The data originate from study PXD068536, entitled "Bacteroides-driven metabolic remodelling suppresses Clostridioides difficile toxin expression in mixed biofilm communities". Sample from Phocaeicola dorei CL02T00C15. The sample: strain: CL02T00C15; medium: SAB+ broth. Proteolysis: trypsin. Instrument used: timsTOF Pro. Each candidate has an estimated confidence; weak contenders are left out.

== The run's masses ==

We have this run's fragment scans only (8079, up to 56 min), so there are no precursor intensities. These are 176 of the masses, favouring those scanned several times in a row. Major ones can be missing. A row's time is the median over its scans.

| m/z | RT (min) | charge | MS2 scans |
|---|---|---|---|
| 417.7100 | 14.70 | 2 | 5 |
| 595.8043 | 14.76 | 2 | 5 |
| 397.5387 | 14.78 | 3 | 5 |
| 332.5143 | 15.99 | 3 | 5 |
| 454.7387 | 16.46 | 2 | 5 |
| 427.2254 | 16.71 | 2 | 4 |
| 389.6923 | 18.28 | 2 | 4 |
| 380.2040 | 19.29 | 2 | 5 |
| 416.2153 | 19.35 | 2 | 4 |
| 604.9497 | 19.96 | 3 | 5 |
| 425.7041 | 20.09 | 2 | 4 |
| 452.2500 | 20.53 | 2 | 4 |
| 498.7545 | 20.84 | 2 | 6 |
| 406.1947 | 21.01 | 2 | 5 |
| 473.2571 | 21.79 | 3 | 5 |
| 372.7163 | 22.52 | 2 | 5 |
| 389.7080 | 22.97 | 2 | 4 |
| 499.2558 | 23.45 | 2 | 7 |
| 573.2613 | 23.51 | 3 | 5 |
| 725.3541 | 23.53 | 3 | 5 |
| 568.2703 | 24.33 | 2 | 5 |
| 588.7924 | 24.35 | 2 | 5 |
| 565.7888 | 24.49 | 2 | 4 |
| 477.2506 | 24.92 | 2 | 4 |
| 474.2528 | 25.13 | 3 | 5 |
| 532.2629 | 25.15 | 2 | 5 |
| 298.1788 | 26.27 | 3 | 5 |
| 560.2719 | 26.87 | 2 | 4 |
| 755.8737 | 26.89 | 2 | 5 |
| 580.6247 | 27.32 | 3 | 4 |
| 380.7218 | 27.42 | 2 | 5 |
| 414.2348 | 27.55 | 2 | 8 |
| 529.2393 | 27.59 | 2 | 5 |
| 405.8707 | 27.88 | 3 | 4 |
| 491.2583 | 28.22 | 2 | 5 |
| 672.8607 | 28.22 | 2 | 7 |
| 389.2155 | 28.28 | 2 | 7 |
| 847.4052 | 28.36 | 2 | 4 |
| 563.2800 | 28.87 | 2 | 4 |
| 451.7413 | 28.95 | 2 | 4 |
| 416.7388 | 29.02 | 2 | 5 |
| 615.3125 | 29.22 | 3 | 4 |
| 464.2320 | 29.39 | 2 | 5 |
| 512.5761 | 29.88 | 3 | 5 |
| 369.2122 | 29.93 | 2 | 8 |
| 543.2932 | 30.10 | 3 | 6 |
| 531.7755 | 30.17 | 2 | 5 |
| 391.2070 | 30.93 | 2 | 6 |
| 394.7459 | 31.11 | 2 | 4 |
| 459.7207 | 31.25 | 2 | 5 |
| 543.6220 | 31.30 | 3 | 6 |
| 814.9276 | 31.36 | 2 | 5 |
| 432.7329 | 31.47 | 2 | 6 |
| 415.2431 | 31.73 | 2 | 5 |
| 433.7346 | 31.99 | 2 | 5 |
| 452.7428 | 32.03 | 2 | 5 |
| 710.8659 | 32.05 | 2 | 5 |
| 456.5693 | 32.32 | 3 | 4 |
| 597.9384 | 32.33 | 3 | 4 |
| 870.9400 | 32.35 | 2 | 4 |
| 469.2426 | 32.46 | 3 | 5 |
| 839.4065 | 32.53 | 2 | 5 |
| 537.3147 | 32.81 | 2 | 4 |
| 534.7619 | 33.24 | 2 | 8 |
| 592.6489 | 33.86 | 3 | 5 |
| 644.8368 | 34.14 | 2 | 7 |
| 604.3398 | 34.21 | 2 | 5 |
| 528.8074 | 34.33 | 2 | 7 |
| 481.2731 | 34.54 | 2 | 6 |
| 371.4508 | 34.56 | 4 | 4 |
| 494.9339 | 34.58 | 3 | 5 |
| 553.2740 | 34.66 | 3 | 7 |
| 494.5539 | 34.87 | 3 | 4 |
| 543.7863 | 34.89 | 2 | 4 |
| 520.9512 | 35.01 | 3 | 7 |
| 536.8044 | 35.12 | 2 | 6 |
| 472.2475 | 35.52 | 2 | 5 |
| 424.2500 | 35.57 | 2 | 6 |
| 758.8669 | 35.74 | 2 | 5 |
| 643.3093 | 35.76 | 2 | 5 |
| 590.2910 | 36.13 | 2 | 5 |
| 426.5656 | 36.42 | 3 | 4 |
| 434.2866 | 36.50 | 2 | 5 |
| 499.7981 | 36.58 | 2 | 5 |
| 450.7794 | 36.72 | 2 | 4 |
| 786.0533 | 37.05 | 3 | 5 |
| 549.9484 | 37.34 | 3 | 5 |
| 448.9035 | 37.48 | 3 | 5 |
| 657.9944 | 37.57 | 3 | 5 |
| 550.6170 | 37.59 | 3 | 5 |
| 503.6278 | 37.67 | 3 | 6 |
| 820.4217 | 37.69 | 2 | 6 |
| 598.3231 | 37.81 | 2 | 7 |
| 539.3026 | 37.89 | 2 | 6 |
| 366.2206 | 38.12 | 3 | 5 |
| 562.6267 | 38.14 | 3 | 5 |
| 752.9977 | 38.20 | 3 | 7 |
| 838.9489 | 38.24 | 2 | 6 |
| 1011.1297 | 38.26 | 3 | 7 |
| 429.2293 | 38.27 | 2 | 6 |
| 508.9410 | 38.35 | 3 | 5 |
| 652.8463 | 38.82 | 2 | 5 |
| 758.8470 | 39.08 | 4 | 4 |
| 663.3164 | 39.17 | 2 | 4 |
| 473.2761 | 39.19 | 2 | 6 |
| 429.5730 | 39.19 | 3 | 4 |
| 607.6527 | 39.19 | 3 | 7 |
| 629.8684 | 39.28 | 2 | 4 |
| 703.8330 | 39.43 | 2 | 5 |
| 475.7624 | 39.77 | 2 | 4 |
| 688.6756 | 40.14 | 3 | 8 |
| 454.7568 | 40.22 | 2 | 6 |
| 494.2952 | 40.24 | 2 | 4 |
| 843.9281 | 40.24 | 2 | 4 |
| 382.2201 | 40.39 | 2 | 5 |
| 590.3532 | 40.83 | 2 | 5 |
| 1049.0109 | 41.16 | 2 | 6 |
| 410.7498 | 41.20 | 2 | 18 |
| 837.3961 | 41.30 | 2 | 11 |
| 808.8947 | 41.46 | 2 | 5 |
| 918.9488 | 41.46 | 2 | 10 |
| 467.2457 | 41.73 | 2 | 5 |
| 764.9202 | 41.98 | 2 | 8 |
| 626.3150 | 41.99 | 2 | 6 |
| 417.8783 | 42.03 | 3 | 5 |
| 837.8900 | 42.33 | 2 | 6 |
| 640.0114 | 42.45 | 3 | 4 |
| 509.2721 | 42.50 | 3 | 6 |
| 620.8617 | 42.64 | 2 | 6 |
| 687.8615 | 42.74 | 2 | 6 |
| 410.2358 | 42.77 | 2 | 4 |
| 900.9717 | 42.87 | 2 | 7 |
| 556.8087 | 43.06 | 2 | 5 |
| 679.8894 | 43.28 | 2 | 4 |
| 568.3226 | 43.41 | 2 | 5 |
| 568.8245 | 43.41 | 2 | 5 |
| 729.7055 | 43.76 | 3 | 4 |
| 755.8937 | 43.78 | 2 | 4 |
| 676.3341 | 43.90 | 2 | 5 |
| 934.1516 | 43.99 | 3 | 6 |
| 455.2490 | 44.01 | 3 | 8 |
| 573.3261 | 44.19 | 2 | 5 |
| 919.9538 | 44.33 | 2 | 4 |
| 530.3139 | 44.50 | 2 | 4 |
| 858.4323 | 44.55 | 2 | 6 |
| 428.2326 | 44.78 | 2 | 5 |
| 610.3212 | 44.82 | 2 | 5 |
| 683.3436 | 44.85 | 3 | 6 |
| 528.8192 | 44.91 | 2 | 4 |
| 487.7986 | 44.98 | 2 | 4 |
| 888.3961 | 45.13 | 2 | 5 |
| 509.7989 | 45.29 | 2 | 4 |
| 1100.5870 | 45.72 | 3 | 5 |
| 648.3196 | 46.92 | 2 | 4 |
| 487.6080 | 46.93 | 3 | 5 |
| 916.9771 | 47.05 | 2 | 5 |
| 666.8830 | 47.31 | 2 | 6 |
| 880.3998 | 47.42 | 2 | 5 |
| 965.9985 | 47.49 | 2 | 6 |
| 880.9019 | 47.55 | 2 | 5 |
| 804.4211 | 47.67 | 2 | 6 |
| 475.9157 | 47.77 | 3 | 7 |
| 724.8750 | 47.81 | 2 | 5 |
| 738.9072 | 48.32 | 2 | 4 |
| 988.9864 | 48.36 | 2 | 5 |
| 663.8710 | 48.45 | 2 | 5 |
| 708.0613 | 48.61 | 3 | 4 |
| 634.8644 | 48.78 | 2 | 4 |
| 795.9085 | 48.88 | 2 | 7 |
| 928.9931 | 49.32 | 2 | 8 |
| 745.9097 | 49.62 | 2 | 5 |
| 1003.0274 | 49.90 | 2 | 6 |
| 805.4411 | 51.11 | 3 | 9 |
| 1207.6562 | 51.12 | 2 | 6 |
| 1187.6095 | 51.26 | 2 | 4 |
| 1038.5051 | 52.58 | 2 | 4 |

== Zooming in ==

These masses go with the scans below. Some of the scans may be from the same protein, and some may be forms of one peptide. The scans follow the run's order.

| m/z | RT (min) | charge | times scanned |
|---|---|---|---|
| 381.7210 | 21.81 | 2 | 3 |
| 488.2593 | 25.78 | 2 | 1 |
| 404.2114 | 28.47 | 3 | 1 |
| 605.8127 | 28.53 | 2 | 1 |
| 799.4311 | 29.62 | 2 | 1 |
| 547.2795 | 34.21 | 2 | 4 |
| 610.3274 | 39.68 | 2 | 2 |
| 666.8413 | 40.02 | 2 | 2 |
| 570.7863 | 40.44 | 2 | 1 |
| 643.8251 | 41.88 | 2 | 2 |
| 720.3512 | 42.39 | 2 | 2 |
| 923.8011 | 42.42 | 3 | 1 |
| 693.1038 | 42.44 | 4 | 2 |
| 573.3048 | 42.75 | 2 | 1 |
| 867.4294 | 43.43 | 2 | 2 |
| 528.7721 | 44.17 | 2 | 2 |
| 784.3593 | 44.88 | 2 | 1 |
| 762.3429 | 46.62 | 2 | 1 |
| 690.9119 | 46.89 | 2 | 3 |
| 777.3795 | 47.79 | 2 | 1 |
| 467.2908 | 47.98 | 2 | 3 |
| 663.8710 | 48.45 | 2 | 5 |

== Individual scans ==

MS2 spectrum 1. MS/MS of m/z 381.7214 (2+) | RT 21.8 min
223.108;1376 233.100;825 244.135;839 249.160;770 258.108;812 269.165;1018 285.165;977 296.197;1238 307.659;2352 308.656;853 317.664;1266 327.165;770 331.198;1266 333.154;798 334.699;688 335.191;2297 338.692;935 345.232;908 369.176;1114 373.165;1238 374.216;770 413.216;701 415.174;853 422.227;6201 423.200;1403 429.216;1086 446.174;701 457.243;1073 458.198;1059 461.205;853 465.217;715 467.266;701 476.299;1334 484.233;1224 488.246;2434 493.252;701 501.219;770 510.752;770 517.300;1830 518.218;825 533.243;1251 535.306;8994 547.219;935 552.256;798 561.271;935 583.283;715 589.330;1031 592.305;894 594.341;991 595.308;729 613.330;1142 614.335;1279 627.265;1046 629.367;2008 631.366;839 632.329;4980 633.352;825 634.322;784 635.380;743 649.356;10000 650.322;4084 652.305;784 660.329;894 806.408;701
Candidate: LNISSTK [98%]
Assignments:
y3: 335.191
y4: 422.227
y5-H2O: 517.300
y5: 535.306
y6-NH3: 632.329
y6: 649.356

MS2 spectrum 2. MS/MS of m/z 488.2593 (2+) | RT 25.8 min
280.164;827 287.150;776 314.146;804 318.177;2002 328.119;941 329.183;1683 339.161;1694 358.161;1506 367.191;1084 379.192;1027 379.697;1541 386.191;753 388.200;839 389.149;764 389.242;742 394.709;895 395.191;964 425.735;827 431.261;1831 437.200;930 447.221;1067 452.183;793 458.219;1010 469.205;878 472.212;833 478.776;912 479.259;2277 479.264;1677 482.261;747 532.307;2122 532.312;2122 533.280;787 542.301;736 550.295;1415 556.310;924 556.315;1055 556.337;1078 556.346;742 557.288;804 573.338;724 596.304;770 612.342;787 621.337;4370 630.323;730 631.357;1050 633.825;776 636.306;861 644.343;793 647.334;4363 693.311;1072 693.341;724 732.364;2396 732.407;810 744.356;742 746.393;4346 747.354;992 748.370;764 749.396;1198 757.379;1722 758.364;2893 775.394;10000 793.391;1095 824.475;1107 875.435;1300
Candidate: SIQDTLGNK [99%]
Assignments:
y3: 318.177
b3: 329.183
y7-H2O++: 379.192
y7++: 388.200
y4: 431.261
y5: 532.307
y6: 647.334
y7-H2O: 757.379
y7-NH3: 758.364
y7: 775.394
Apparently also in the isolation window: EVQAAFNAK, charge 2, m/z 489.26; its peaks: y4 479.259, y5 550.295, y6 621.337, y7 749.396

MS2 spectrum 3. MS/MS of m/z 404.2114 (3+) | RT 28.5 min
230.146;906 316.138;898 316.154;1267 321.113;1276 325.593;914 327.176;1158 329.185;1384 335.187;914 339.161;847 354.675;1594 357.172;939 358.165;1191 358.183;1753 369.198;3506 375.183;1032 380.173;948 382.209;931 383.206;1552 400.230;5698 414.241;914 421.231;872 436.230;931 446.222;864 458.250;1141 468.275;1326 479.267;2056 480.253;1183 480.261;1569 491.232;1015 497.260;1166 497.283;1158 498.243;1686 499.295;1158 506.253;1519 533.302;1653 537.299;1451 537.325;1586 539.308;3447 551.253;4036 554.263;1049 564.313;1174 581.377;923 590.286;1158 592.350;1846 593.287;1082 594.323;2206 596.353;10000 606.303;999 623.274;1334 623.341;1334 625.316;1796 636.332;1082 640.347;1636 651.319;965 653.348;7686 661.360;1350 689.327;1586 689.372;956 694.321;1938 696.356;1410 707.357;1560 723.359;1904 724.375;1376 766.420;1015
Candidate: SLDEINAVGHR [99%]
Assignments:
b3: 316.154
y6++: 327.176
y3: 369.198
y4: 468.275
y5: 539.308
y6-NH3: 636.332
y6: 653.348
y7: 766.420

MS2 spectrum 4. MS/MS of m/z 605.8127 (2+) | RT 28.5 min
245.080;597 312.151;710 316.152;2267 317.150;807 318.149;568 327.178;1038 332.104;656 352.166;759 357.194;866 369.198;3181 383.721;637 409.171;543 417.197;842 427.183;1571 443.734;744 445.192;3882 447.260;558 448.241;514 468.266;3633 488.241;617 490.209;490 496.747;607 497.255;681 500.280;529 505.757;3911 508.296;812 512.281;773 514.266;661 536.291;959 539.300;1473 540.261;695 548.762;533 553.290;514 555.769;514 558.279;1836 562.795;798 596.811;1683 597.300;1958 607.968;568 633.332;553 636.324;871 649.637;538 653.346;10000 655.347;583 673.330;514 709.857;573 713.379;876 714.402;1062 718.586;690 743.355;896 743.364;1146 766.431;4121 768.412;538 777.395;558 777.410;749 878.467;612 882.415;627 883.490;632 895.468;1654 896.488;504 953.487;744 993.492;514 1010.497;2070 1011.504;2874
Same neutral mass as scan 3, in a different charge state and at about the same time. Recurring here: that scan's b3, y3, y4, y5, y6, y6++ and y7.
Candidate: SLDEINAVGHR [99%]
Assignments:
b3: 316.152
y6++: 327.178
y3-NH3: 352.166
y3: 369.198
y7++: 383.721
a4: 417.197
b4-H2O: 427.183
b4: 445.192
y8++: 448.241
y4: 468.266
y9-H2O++: 496.747
y9++: 505.757
y5: 539.300
b5-H2O: 540.261
y10-H2O++: 553.290
b5: 558.279
precursor-H2O++: 596.811
precursor-NH3++: 597.300
y6-NH3: 636.324
y6: 653.346
b7: 743.355
y7: 766.431
b9-NH3: 882.415
y8: 895.468
y9-NH3: 993.492
y9: 1010.497

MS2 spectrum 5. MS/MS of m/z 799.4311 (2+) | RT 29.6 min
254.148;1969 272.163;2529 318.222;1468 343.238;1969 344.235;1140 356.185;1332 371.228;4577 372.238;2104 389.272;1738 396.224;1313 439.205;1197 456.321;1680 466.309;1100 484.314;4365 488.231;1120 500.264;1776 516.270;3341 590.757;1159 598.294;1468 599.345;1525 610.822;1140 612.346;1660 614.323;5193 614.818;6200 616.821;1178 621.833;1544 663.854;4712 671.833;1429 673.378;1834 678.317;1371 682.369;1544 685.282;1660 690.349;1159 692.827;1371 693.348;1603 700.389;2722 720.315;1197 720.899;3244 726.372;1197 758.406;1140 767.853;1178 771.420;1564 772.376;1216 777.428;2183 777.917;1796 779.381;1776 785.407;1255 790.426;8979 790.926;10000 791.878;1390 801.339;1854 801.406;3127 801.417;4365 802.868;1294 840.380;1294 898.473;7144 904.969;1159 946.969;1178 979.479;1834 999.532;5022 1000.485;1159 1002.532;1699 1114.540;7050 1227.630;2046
Candidate: GTIVIDTPERPSGQK [99%]
Assignments:
b3-H2O: 254.148
b3: 272.163
b4: 371.228
a5: 456.321
b5-H2O: 466.309
b5: 484.314
y9++: 500.264
y5: 516.270
b6: 599.345
y11++: 614.323
y12++: 663.854
b7-H2O: 682.369
b7: 700.389
b14++: 726.372
precursor-H2O++: 790.426
precursor-NH3++: 790.926
y7: 801.417
y8: 898.473
y9: 999.532
y10: 1114.540
y11: 1227.630

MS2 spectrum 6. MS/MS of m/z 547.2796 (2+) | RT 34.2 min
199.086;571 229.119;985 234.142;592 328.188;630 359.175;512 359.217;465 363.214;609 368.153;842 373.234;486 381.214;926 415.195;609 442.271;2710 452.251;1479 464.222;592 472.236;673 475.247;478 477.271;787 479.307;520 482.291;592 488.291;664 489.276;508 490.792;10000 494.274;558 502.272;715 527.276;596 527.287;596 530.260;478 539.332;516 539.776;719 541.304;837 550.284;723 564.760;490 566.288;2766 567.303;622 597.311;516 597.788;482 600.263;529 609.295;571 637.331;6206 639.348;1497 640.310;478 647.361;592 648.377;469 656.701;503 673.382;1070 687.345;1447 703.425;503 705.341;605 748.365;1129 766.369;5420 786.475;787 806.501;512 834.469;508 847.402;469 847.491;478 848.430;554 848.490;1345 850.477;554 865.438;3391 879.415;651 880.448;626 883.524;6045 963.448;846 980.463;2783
Candidate: LDVEANAFSK [99%]
Assignments:
b2: 229.119
y2: 234.142
b3: 328.188
y3: 381.214
y4: 452.251
y5: 566.288
y6: 637.331
y7-H2O: 748.365
y7: 766.369
y8-NH3: 848.430
y8: 865.438
y9-NH3: 963.448
y9: 980.463

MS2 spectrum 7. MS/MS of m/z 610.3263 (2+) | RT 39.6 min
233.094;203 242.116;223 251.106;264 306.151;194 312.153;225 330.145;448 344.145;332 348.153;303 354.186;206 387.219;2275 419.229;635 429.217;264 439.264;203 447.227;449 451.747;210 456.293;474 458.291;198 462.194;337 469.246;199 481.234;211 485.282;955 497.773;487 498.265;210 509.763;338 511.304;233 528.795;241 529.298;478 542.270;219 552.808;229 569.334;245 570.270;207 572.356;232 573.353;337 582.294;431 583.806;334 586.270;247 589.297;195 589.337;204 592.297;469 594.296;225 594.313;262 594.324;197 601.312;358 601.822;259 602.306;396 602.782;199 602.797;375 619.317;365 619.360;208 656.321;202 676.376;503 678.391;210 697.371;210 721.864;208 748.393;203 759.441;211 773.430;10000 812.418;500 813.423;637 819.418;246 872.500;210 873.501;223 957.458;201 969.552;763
Candidate: YSPVPGYPALR [99%]
Assignments:
b2-H2O: 233.094
b2: 251.106
b3-H2O: 330.145
b3: 348.153
y7++: 387.219
a4: 419.229
b4-H2O: 429.217
y4-NH3: 439.264
b4: 447.227
y4: 456.293
y9++: 485.282
y10++: 528.795
precursor-H2O++: 601.312
precursor-NH3++: 601.822
y5: 619.360
y6: 676.376
y7: 773.430
y8: 872.500
y8 M+1: 873.501
y9: 969.552

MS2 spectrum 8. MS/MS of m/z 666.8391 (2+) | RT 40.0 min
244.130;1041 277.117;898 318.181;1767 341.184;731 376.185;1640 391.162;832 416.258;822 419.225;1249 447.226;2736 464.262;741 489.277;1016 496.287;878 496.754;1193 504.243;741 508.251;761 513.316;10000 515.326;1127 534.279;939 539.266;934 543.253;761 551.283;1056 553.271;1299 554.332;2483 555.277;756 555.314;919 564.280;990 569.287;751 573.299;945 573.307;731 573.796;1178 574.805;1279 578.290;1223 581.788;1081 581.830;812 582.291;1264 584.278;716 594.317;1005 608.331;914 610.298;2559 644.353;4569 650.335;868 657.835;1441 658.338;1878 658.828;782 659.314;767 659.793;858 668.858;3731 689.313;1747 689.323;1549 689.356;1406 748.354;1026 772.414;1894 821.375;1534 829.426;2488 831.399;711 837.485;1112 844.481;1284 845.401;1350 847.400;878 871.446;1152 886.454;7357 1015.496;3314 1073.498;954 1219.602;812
Candidate: IGFEGGQMPLQR [99%]
Assignments:
internal FE: 277.117
b3: 318.181
internal GFEG: 391.162
y3: 416.258
a4: 419.225
b4: 447.226
y4-NH3: 496.287
b5: 504.243
y9++: 508.251
y4: 513.316
b6-H2O: 543.253
y10++: 581.788
y10++ M+1: 582.291
y11++: 610.298
y5: 644.353
precursor-H2O++: 657.835
precursor-NH3++: 658.338
b7: 689.323
y6: 772.414
y7: 829.426
y8: 886.454
y9: 1015.496
y11: 1219.602

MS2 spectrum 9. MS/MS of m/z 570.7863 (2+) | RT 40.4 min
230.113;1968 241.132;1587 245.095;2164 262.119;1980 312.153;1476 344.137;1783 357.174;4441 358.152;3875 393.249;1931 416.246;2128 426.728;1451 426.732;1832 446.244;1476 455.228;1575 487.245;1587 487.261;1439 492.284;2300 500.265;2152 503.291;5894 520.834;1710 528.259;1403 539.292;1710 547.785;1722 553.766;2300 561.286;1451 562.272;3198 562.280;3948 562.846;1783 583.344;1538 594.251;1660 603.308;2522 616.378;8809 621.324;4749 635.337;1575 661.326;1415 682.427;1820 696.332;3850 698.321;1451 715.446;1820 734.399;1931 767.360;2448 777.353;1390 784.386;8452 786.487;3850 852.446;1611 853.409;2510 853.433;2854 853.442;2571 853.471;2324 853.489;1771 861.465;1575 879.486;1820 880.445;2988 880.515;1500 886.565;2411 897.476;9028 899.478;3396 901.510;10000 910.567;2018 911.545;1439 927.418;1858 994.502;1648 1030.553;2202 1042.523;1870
Candidate: DQLYETMLK [80%] / other [20%]
Assignments:
b3: 357.174
y4: 492.284
precursor-NH3++: 562.272
y5-H2O: 603.308
y5: 621.324
y6-NH3: 767.360
y6: 784.386
y7-NH3: 880.445
y7: 897.476

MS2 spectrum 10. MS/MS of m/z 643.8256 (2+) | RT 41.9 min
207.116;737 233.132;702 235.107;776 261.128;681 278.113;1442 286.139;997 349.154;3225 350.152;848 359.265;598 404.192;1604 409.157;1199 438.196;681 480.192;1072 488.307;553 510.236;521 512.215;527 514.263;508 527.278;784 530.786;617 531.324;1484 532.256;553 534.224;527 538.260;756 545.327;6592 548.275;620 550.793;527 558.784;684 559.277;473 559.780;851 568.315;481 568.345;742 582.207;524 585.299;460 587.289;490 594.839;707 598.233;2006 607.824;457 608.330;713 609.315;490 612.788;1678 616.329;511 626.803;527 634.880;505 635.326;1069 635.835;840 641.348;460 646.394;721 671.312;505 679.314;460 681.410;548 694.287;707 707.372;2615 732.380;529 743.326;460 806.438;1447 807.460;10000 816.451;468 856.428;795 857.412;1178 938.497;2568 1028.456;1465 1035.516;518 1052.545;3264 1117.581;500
Candidate: AYNMYVGEVIK [99%]
Assignments:
a2: 207.116
b2: 235.107
internal YN: 278.113
internal VGE: 286.139
b3: 349.154
y3: 359.265
internal YNM: 409.157
b4: 480.192
y4: 488.307
y5: 545.327
y7: 807.460
y8: 938.497
y9-NH3: 1035.516
y9: 1052.545

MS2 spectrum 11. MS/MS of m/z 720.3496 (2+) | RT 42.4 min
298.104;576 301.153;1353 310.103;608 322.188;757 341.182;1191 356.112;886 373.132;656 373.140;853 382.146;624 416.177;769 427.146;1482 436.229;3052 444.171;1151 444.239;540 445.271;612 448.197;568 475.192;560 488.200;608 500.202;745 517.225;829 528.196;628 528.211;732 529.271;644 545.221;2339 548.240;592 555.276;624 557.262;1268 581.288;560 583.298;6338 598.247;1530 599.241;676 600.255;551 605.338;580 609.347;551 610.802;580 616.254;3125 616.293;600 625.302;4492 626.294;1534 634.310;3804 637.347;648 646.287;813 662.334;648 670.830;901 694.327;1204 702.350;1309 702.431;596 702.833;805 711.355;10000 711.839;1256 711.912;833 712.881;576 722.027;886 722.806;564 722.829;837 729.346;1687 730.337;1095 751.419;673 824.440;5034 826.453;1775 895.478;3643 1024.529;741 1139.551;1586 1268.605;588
Candidate: TAQDEAIQFNFR [99%]
Assignments:
b3: 301.153
y2: 322.188
internal QDE: 373.132
b4: 416.177
y3: 436.229
internal AQDE: 444.171
a5: 517.225
b5-NH3: 528.196
b5: 545.221
y4: 583.298
b6-H2O: 598.247
b6-NH3: 599.241
b6: 616.254
y10-H2O++: 625.302
y10++: 634.310
y5-NH3: 694.327
y5: 711.355
precursor-NH3++: 711.839
b7: 729.346
y6: 824.440
y7: 895.478
y8: 1024.529
y9: 1139.551

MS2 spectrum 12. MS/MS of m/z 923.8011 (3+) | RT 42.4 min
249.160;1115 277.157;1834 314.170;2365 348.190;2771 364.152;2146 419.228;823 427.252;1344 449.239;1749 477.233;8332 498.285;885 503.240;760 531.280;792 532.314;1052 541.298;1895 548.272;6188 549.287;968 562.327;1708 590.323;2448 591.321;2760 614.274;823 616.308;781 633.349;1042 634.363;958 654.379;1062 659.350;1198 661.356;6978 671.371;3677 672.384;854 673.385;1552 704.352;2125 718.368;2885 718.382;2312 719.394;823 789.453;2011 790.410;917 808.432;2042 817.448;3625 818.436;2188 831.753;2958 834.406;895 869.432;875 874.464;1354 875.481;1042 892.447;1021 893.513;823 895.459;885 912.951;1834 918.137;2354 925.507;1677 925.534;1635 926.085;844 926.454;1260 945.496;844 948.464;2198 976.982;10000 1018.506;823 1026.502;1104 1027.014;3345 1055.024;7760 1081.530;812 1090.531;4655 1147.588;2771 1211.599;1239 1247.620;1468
Candidate: IYAELAGVGASADAYHLTASHPEGLGAK [99%]
Assignments:
a2: 249.160
b2: 277.157
internal AEL: 314.170
b3: 348.190
internal YAE: 364.152
a4: 449.239
b4: 477.233
a5: 562.327
b5: 590.323
y13++: 659.350
b6: 661.356
y7: 671.371
b7: 718.382
a8: 789.453
y8-H2O: 790.410
y8: 808.432
b8: 817.448
y26+++: 831.753
y17++: 869.432
b9: 874.464
y9: 895.459
y18++: 912.951
precursor-NH3+++: 918.137
b10: 945.496
y19++: 948.464
y20++: 976.982
y21++: 1026.502
y22++: 1055.024
y23-H2O++: 1081.530
y23++: 1090.531
y25++: 1211.599

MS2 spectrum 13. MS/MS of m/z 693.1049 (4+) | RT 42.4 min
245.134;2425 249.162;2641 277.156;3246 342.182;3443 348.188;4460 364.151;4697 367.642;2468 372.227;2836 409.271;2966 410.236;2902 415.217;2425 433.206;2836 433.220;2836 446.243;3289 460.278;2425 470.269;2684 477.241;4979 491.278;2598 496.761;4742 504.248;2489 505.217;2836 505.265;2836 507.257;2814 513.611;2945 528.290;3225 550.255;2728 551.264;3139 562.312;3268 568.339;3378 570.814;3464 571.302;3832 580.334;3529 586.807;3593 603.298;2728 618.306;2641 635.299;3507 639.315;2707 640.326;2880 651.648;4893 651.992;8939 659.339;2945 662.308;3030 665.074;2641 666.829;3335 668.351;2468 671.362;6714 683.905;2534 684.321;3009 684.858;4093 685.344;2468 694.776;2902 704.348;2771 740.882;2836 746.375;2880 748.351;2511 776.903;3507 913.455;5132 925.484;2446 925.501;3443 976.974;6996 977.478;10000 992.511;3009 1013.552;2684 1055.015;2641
The same neutral mass as scan 12, at another charge and at about the same time. Shared peaks include scan 12's b2, b3, b4, y7, y13++, y20++ and y22++.
Candidate: IYAELAGVGASADAYHLTASHPEGLGAK [90%]
Assignments:
a2: 249.162
b2: 277.156
b3: 348.188
b4: 477.241
y20+++: 651.648
y13++: 659.339
y7: 671.362
y14++: 740.882
y20++: 976.974
y20++ M+1: 977.478
y22++: 1055.015

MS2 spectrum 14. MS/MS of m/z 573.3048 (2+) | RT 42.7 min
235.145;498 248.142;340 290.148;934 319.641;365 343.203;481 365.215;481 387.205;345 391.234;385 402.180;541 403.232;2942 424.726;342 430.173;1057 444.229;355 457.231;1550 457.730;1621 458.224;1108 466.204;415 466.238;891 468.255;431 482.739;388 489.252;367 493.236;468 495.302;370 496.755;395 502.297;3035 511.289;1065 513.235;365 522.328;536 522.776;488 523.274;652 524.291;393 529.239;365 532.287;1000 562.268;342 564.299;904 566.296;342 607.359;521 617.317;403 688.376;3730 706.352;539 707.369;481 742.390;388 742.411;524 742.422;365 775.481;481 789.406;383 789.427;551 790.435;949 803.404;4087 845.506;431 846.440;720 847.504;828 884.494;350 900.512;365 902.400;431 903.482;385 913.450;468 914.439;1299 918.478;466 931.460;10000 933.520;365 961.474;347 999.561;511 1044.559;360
Candidate: TIQDWVIDR [99%]
Assignments:
y2: 290.148
b3: 343.203
y3: 403.232
internal QDW: 430.173
y7-H2O++: 457.231
y7-NH3++: 457.730
b4: 458.224
y7++: 466.238
y4: 502.297
y8++: 522.776
internal QDWV: 529.239
precursor-H2O++: 564.299
y5: 688.376
y6: 803.404
y7-H2O: 913.450
y7-NH3: 914.439
y7: 931.460
y8: 1044.559

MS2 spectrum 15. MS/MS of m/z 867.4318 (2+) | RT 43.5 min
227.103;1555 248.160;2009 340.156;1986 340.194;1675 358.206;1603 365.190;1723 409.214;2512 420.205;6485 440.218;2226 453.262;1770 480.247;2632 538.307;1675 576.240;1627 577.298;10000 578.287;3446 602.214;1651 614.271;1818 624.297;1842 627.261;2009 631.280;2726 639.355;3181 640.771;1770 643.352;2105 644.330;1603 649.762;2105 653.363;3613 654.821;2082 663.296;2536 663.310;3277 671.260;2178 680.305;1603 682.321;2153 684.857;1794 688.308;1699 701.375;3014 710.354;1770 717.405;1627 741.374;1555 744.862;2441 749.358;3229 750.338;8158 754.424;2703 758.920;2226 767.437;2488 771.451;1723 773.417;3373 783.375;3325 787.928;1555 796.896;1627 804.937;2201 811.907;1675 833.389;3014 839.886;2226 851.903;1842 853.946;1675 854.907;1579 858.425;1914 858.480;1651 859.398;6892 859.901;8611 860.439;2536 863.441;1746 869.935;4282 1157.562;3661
Candidate: GLNTGGMGSVSPVPFADK [90%]
Assignments:
y4: 480.247
y5: 577.298
b7: 631.280
b8: 688.308
y7: 773.417
precursor-H2O++: 858.425
y8: 860.439
b13: 1157.562

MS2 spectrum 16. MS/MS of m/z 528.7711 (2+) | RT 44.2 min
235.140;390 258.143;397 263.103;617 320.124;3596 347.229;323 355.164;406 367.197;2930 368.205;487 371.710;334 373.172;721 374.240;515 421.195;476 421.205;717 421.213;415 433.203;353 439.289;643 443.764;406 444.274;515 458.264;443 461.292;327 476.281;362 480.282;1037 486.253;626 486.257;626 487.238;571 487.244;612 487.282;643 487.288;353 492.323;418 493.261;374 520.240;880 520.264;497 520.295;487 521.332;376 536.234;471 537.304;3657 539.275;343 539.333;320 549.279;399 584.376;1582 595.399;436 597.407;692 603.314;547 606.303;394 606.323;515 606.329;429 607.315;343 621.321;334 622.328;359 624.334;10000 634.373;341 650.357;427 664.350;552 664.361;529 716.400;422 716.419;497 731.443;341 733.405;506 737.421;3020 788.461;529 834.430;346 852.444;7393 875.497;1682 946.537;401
Candidate: GFDISGLYGK [99%]
Assignments:
internal ISG: 258.143
internal FD: 263.103
b3: 320.124
y3: 367.197
internal DISG: 373.172
internal SGLY: 421.205
y4: 480.282
b5: 520.240
y5: 537.304
y6-H2O: 606.323
y6: 624.334
y7: 737.421
y8-H2O: 834.430
y8: 852.444

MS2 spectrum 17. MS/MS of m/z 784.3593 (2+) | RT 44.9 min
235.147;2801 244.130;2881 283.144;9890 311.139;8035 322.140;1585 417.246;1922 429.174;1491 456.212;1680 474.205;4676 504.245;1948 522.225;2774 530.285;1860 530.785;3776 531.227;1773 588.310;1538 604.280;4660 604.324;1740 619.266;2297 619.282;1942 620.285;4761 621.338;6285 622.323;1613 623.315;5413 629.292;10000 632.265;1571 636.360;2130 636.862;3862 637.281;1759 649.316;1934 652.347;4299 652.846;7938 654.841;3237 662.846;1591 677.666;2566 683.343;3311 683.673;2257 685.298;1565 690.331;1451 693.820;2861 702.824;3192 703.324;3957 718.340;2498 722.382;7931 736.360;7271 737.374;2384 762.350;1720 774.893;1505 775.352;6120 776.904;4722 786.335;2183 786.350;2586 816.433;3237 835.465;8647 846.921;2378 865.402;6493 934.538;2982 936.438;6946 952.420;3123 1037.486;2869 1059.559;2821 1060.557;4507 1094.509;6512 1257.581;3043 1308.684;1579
Candidate: YFYGTAEDGFEIR [99%]
Assignments:
a2: 283.144
b2: 311.139
internal YGT: 322.140
y3: 417.246
b3: 474.205
b4: 531.227
a5: 604.280
y11-H2O++: 620.285
y5: 621.338
y11++: 629.292
b5: 632.265
b6-H2O: 685.298
y12-H2O++: 693.820
y12++: 702.824
y12++ M+1: 703.324
y6-H2O: 718.340
y6: 736.360
precursor-H2O++: 775.352
y7: 865.402
y8: 936.438
y9: 1037.486
y10: 1094.509
y11: 1257.581

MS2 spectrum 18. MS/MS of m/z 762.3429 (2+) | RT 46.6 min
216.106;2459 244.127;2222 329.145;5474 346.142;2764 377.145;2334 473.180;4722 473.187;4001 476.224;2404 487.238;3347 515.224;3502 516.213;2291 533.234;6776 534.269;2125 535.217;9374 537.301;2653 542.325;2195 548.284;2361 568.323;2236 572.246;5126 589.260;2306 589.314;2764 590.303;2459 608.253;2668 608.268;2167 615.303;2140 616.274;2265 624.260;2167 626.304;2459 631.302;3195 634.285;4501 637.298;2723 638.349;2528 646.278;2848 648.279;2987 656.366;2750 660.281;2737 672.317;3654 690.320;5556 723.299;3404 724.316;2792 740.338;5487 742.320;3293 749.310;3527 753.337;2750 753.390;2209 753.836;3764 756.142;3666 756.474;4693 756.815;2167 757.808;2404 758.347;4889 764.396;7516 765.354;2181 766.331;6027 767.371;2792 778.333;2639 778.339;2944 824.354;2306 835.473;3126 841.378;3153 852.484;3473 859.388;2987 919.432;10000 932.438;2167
Candidate: VNDWGSVTGNFDVN [90%]
Assignments:
internal GSV: 244.127
b3: 329.145
internal NFD: 377.145
internal NDWG: 473.180
b4: 515.224
b5: 572.246
y5: 608.268
b7-H2O: 740.338
y7-NH3: 749.310
precursor-H2O++: 753.337
precursor-H2O++ M+1: 753.836
b7: 758.347
y7: 766.331
b8-H2O: 841.378
b8: 859.388

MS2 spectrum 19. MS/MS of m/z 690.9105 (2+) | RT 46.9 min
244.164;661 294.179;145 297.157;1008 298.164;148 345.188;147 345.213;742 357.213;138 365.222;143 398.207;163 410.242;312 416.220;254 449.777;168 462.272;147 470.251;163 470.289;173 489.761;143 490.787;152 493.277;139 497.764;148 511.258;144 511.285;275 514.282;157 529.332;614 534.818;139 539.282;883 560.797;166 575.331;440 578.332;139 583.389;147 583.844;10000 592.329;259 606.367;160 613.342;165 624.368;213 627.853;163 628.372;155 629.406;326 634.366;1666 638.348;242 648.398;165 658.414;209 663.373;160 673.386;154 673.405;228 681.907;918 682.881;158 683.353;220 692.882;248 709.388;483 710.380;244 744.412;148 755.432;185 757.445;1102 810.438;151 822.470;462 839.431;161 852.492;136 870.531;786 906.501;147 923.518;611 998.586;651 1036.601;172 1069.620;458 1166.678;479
Candidate: ITPAQLEVAITPK [99%]
Assignments:
y2: 244.164
b3-H2O: 294.179
internal PAQ: 297.157
y3: 345.213
b4-H2O: 365.222
internal PAQL: 410.242
y9-H2O++: 490.787
b5-H2O: 493.277
b5: 511.285
y5: 529.332
internal PAQLE: 539.282
y11-NH3++: 575.331
y11++: 583.844
b6-H2O: 606.367
b6: 624.368
y12++: 634.366
internal PAQLEV: 638.348
precursor-H2O++: 681.907
y7: 757.445
b8: 852.492
y8: 870.531
b9-NH3: 906.501
b9: 923.518
y9: 998.586
b10: 1036.601
y10: 1069.620
y11: 1166.678

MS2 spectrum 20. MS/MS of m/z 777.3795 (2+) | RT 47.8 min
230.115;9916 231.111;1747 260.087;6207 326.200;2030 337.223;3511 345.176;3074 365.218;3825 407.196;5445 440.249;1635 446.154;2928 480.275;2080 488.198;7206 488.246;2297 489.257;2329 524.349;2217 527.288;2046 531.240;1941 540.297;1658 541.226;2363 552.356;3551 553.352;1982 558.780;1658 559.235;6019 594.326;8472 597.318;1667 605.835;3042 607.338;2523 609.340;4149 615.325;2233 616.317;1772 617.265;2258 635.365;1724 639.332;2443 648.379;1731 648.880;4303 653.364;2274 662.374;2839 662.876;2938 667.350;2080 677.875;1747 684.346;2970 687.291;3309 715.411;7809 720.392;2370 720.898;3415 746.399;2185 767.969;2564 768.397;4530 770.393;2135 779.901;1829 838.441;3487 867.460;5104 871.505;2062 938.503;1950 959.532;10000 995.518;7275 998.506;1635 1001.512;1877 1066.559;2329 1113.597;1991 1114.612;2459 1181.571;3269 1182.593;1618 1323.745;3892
Candidate: SGDIDAGAVTFIMEK [99%]
Assignments:
b3: 260.087
y3: 407.196
b5: 488.198
y9-H2O++: 489.257
a6: 531.240
b6-H2O: 541.226
b6: 559.235
y12-NH3++: 639.332
y5: 667.350
b8: 687.291
y6: 768.397
y7: 867.460
y8: 938.503
y9: 995.518
y10: 1066.559
y11: 1181.571

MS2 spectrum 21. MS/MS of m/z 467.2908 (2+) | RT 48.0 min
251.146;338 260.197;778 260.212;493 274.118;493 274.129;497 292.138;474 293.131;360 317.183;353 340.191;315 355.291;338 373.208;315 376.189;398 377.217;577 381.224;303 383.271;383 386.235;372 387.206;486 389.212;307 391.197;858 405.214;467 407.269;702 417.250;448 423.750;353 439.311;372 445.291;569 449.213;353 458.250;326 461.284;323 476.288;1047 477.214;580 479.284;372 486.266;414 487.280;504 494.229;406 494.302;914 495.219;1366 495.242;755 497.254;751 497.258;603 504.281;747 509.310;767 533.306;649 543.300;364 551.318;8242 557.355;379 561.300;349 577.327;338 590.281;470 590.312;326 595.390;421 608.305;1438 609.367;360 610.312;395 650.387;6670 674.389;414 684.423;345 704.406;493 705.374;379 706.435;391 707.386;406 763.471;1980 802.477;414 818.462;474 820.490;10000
Candidate: IGLVGSFLK [99%]
Assignments:
y2: 260.197
y6-NH3++: 317.183
b4: 383.271
internal VGSF: 391.197
internal GSFL: 405.214
y3: 407.269
y4-H2O: 476.288
y4: 494.302
b6-H2O: 509.310
y5-H2O: 533.306
y5: 551.318
y6: 650.387
b7: 674.389
y7: 763.471
y8-H2O: 802.477
y8: 820.490

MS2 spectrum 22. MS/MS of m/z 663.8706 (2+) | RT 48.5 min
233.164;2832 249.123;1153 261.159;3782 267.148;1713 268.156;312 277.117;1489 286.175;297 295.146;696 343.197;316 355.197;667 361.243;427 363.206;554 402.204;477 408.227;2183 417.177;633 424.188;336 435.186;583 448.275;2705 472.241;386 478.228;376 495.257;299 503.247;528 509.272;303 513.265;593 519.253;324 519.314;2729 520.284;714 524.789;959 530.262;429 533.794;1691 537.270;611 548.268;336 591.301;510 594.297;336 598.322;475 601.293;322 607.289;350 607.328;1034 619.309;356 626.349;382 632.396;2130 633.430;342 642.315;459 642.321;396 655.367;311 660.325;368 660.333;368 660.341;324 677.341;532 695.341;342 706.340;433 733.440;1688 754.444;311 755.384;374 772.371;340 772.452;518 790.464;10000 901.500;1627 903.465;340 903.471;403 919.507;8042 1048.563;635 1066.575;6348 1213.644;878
Candidate: no peptide assigned

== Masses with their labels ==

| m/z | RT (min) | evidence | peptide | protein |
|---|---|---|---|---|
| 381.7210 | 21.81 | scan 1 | LNISSTK | fabF |
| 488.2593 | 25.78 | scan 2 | SIQDTLGNK | DUF4468 domain-containing protein (A0A0K2HJ84) |
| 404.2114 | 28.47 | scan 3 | SLDEINAVGHR | ackA |
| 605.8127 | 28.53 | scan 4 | SLDEINAVGHR | ackA |
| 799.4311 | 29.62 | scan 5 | GTIVIDTPERPSGQK | Gfo/Idh/MocA family oxidoreductase (A0AA95HX65) |
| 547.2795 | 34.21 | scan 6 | LDVEANAFSK | rplO |
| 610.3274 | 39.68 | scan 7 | YSPVPGYPALR | Aminotransferase (A0A0K2HDS4) |
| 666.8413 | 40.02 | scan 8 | IGFEGGQMPLQR | rplO |
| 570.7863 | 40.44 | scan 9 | DQLYETMLK (uncertain) | DUF4468 domain-containing protein (A0A0K2HJ84), if the peptide is right |
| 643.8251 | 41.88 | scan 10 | AYNMYVGEVIK | DUF4468 domain-containing protein (A0A0K2HJ84) |
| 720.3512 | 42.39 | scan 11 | TAQDEAIQFNFR | Uncharacterized protein (A0AA37P130) |
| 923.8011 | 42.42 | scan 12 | IYAELAGVGASADAYHLTASHPEGLGAK | fabF |
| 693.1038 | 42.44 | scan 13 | IYAELAGVGASADAYHLTASHPEGLGAK | fabF |
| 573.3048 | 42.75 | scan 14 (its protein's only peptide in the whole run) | TIQDWVIDR | Efflux RND transporter permease subunit (A0A4R4GA94) (rests on one peptide) |
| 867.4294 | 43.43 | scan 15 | GLNTGGMGSVSPVPFADK | purD |
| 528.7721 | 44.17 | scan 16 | GFDISGLYGK | Lipoprotein (A0AAE4LUC0) |
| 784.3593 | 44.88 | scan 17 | YFYGTAEDGFEIR | Lipoprotein (A0AAE4LUC0) |
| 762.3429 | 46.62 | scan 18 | VNDWGSVTGNFDVN | Uncharacterized protein (A0AA37P130) |
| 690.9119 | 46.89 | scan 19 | ITPAQLEVAITPK | Aminotransferase (A0A0K2HDS4) |
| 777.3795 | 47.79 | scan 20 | SGDIDAGAVTFIMEK | ackA |
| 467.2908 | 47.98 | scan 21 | IGLVGSFLK | ackA |
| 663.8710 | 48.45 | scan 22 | unknown | - |

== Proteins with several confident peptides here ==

- Scans 1, 12 and 13: 2 peptides of 3-oxoacyl-[acyl-carrier-protein] synthase 2 (fabF, A0A076J2S5). These scans cover residues 257-284 and 333-339 of its 421 residues.
- Scans 2 and 10: 2 peptides of DUF4468 domain-containing protein (DWW04_18385, A0A0K2HJ84). These scans cover residues 180-188 and 355-365 of its 365 residues. Scan 9 may belong here too.
- Scans 3, 4, 20 and 21: 3 peptides of Acetate kinase (ackA, A0A076IYA6). These scans cover residues 34-42, 81-91 and 242-256 of its 398 residues.
- Scans 6 and 8: 2 peptides of Large ribosomal subunit protein uL15 (rplO, A0A076J362). These scans cover residues 48-59 and 123-132 of its 148 residues.
- Scans 7 and 19: 2 peptides of Aminotransferase (E1I98_19465, A0A0K2HDS4). These scans cover residues 64-74 and 152-164 of its 397 residues.
- Scans 11 and 18: 2 peptides of Uncharacterized protein (CE91St7_10100, A0AA37P130). These scans cover residues 177-188 and 402-415 of its 415 residues.
- Scans 16 and 17: 2 peptides of Lipoprotein (RVH45_13235, A0AAE4LUC0). These scans cover residues 30-39 and 119-131 of its 145 residues.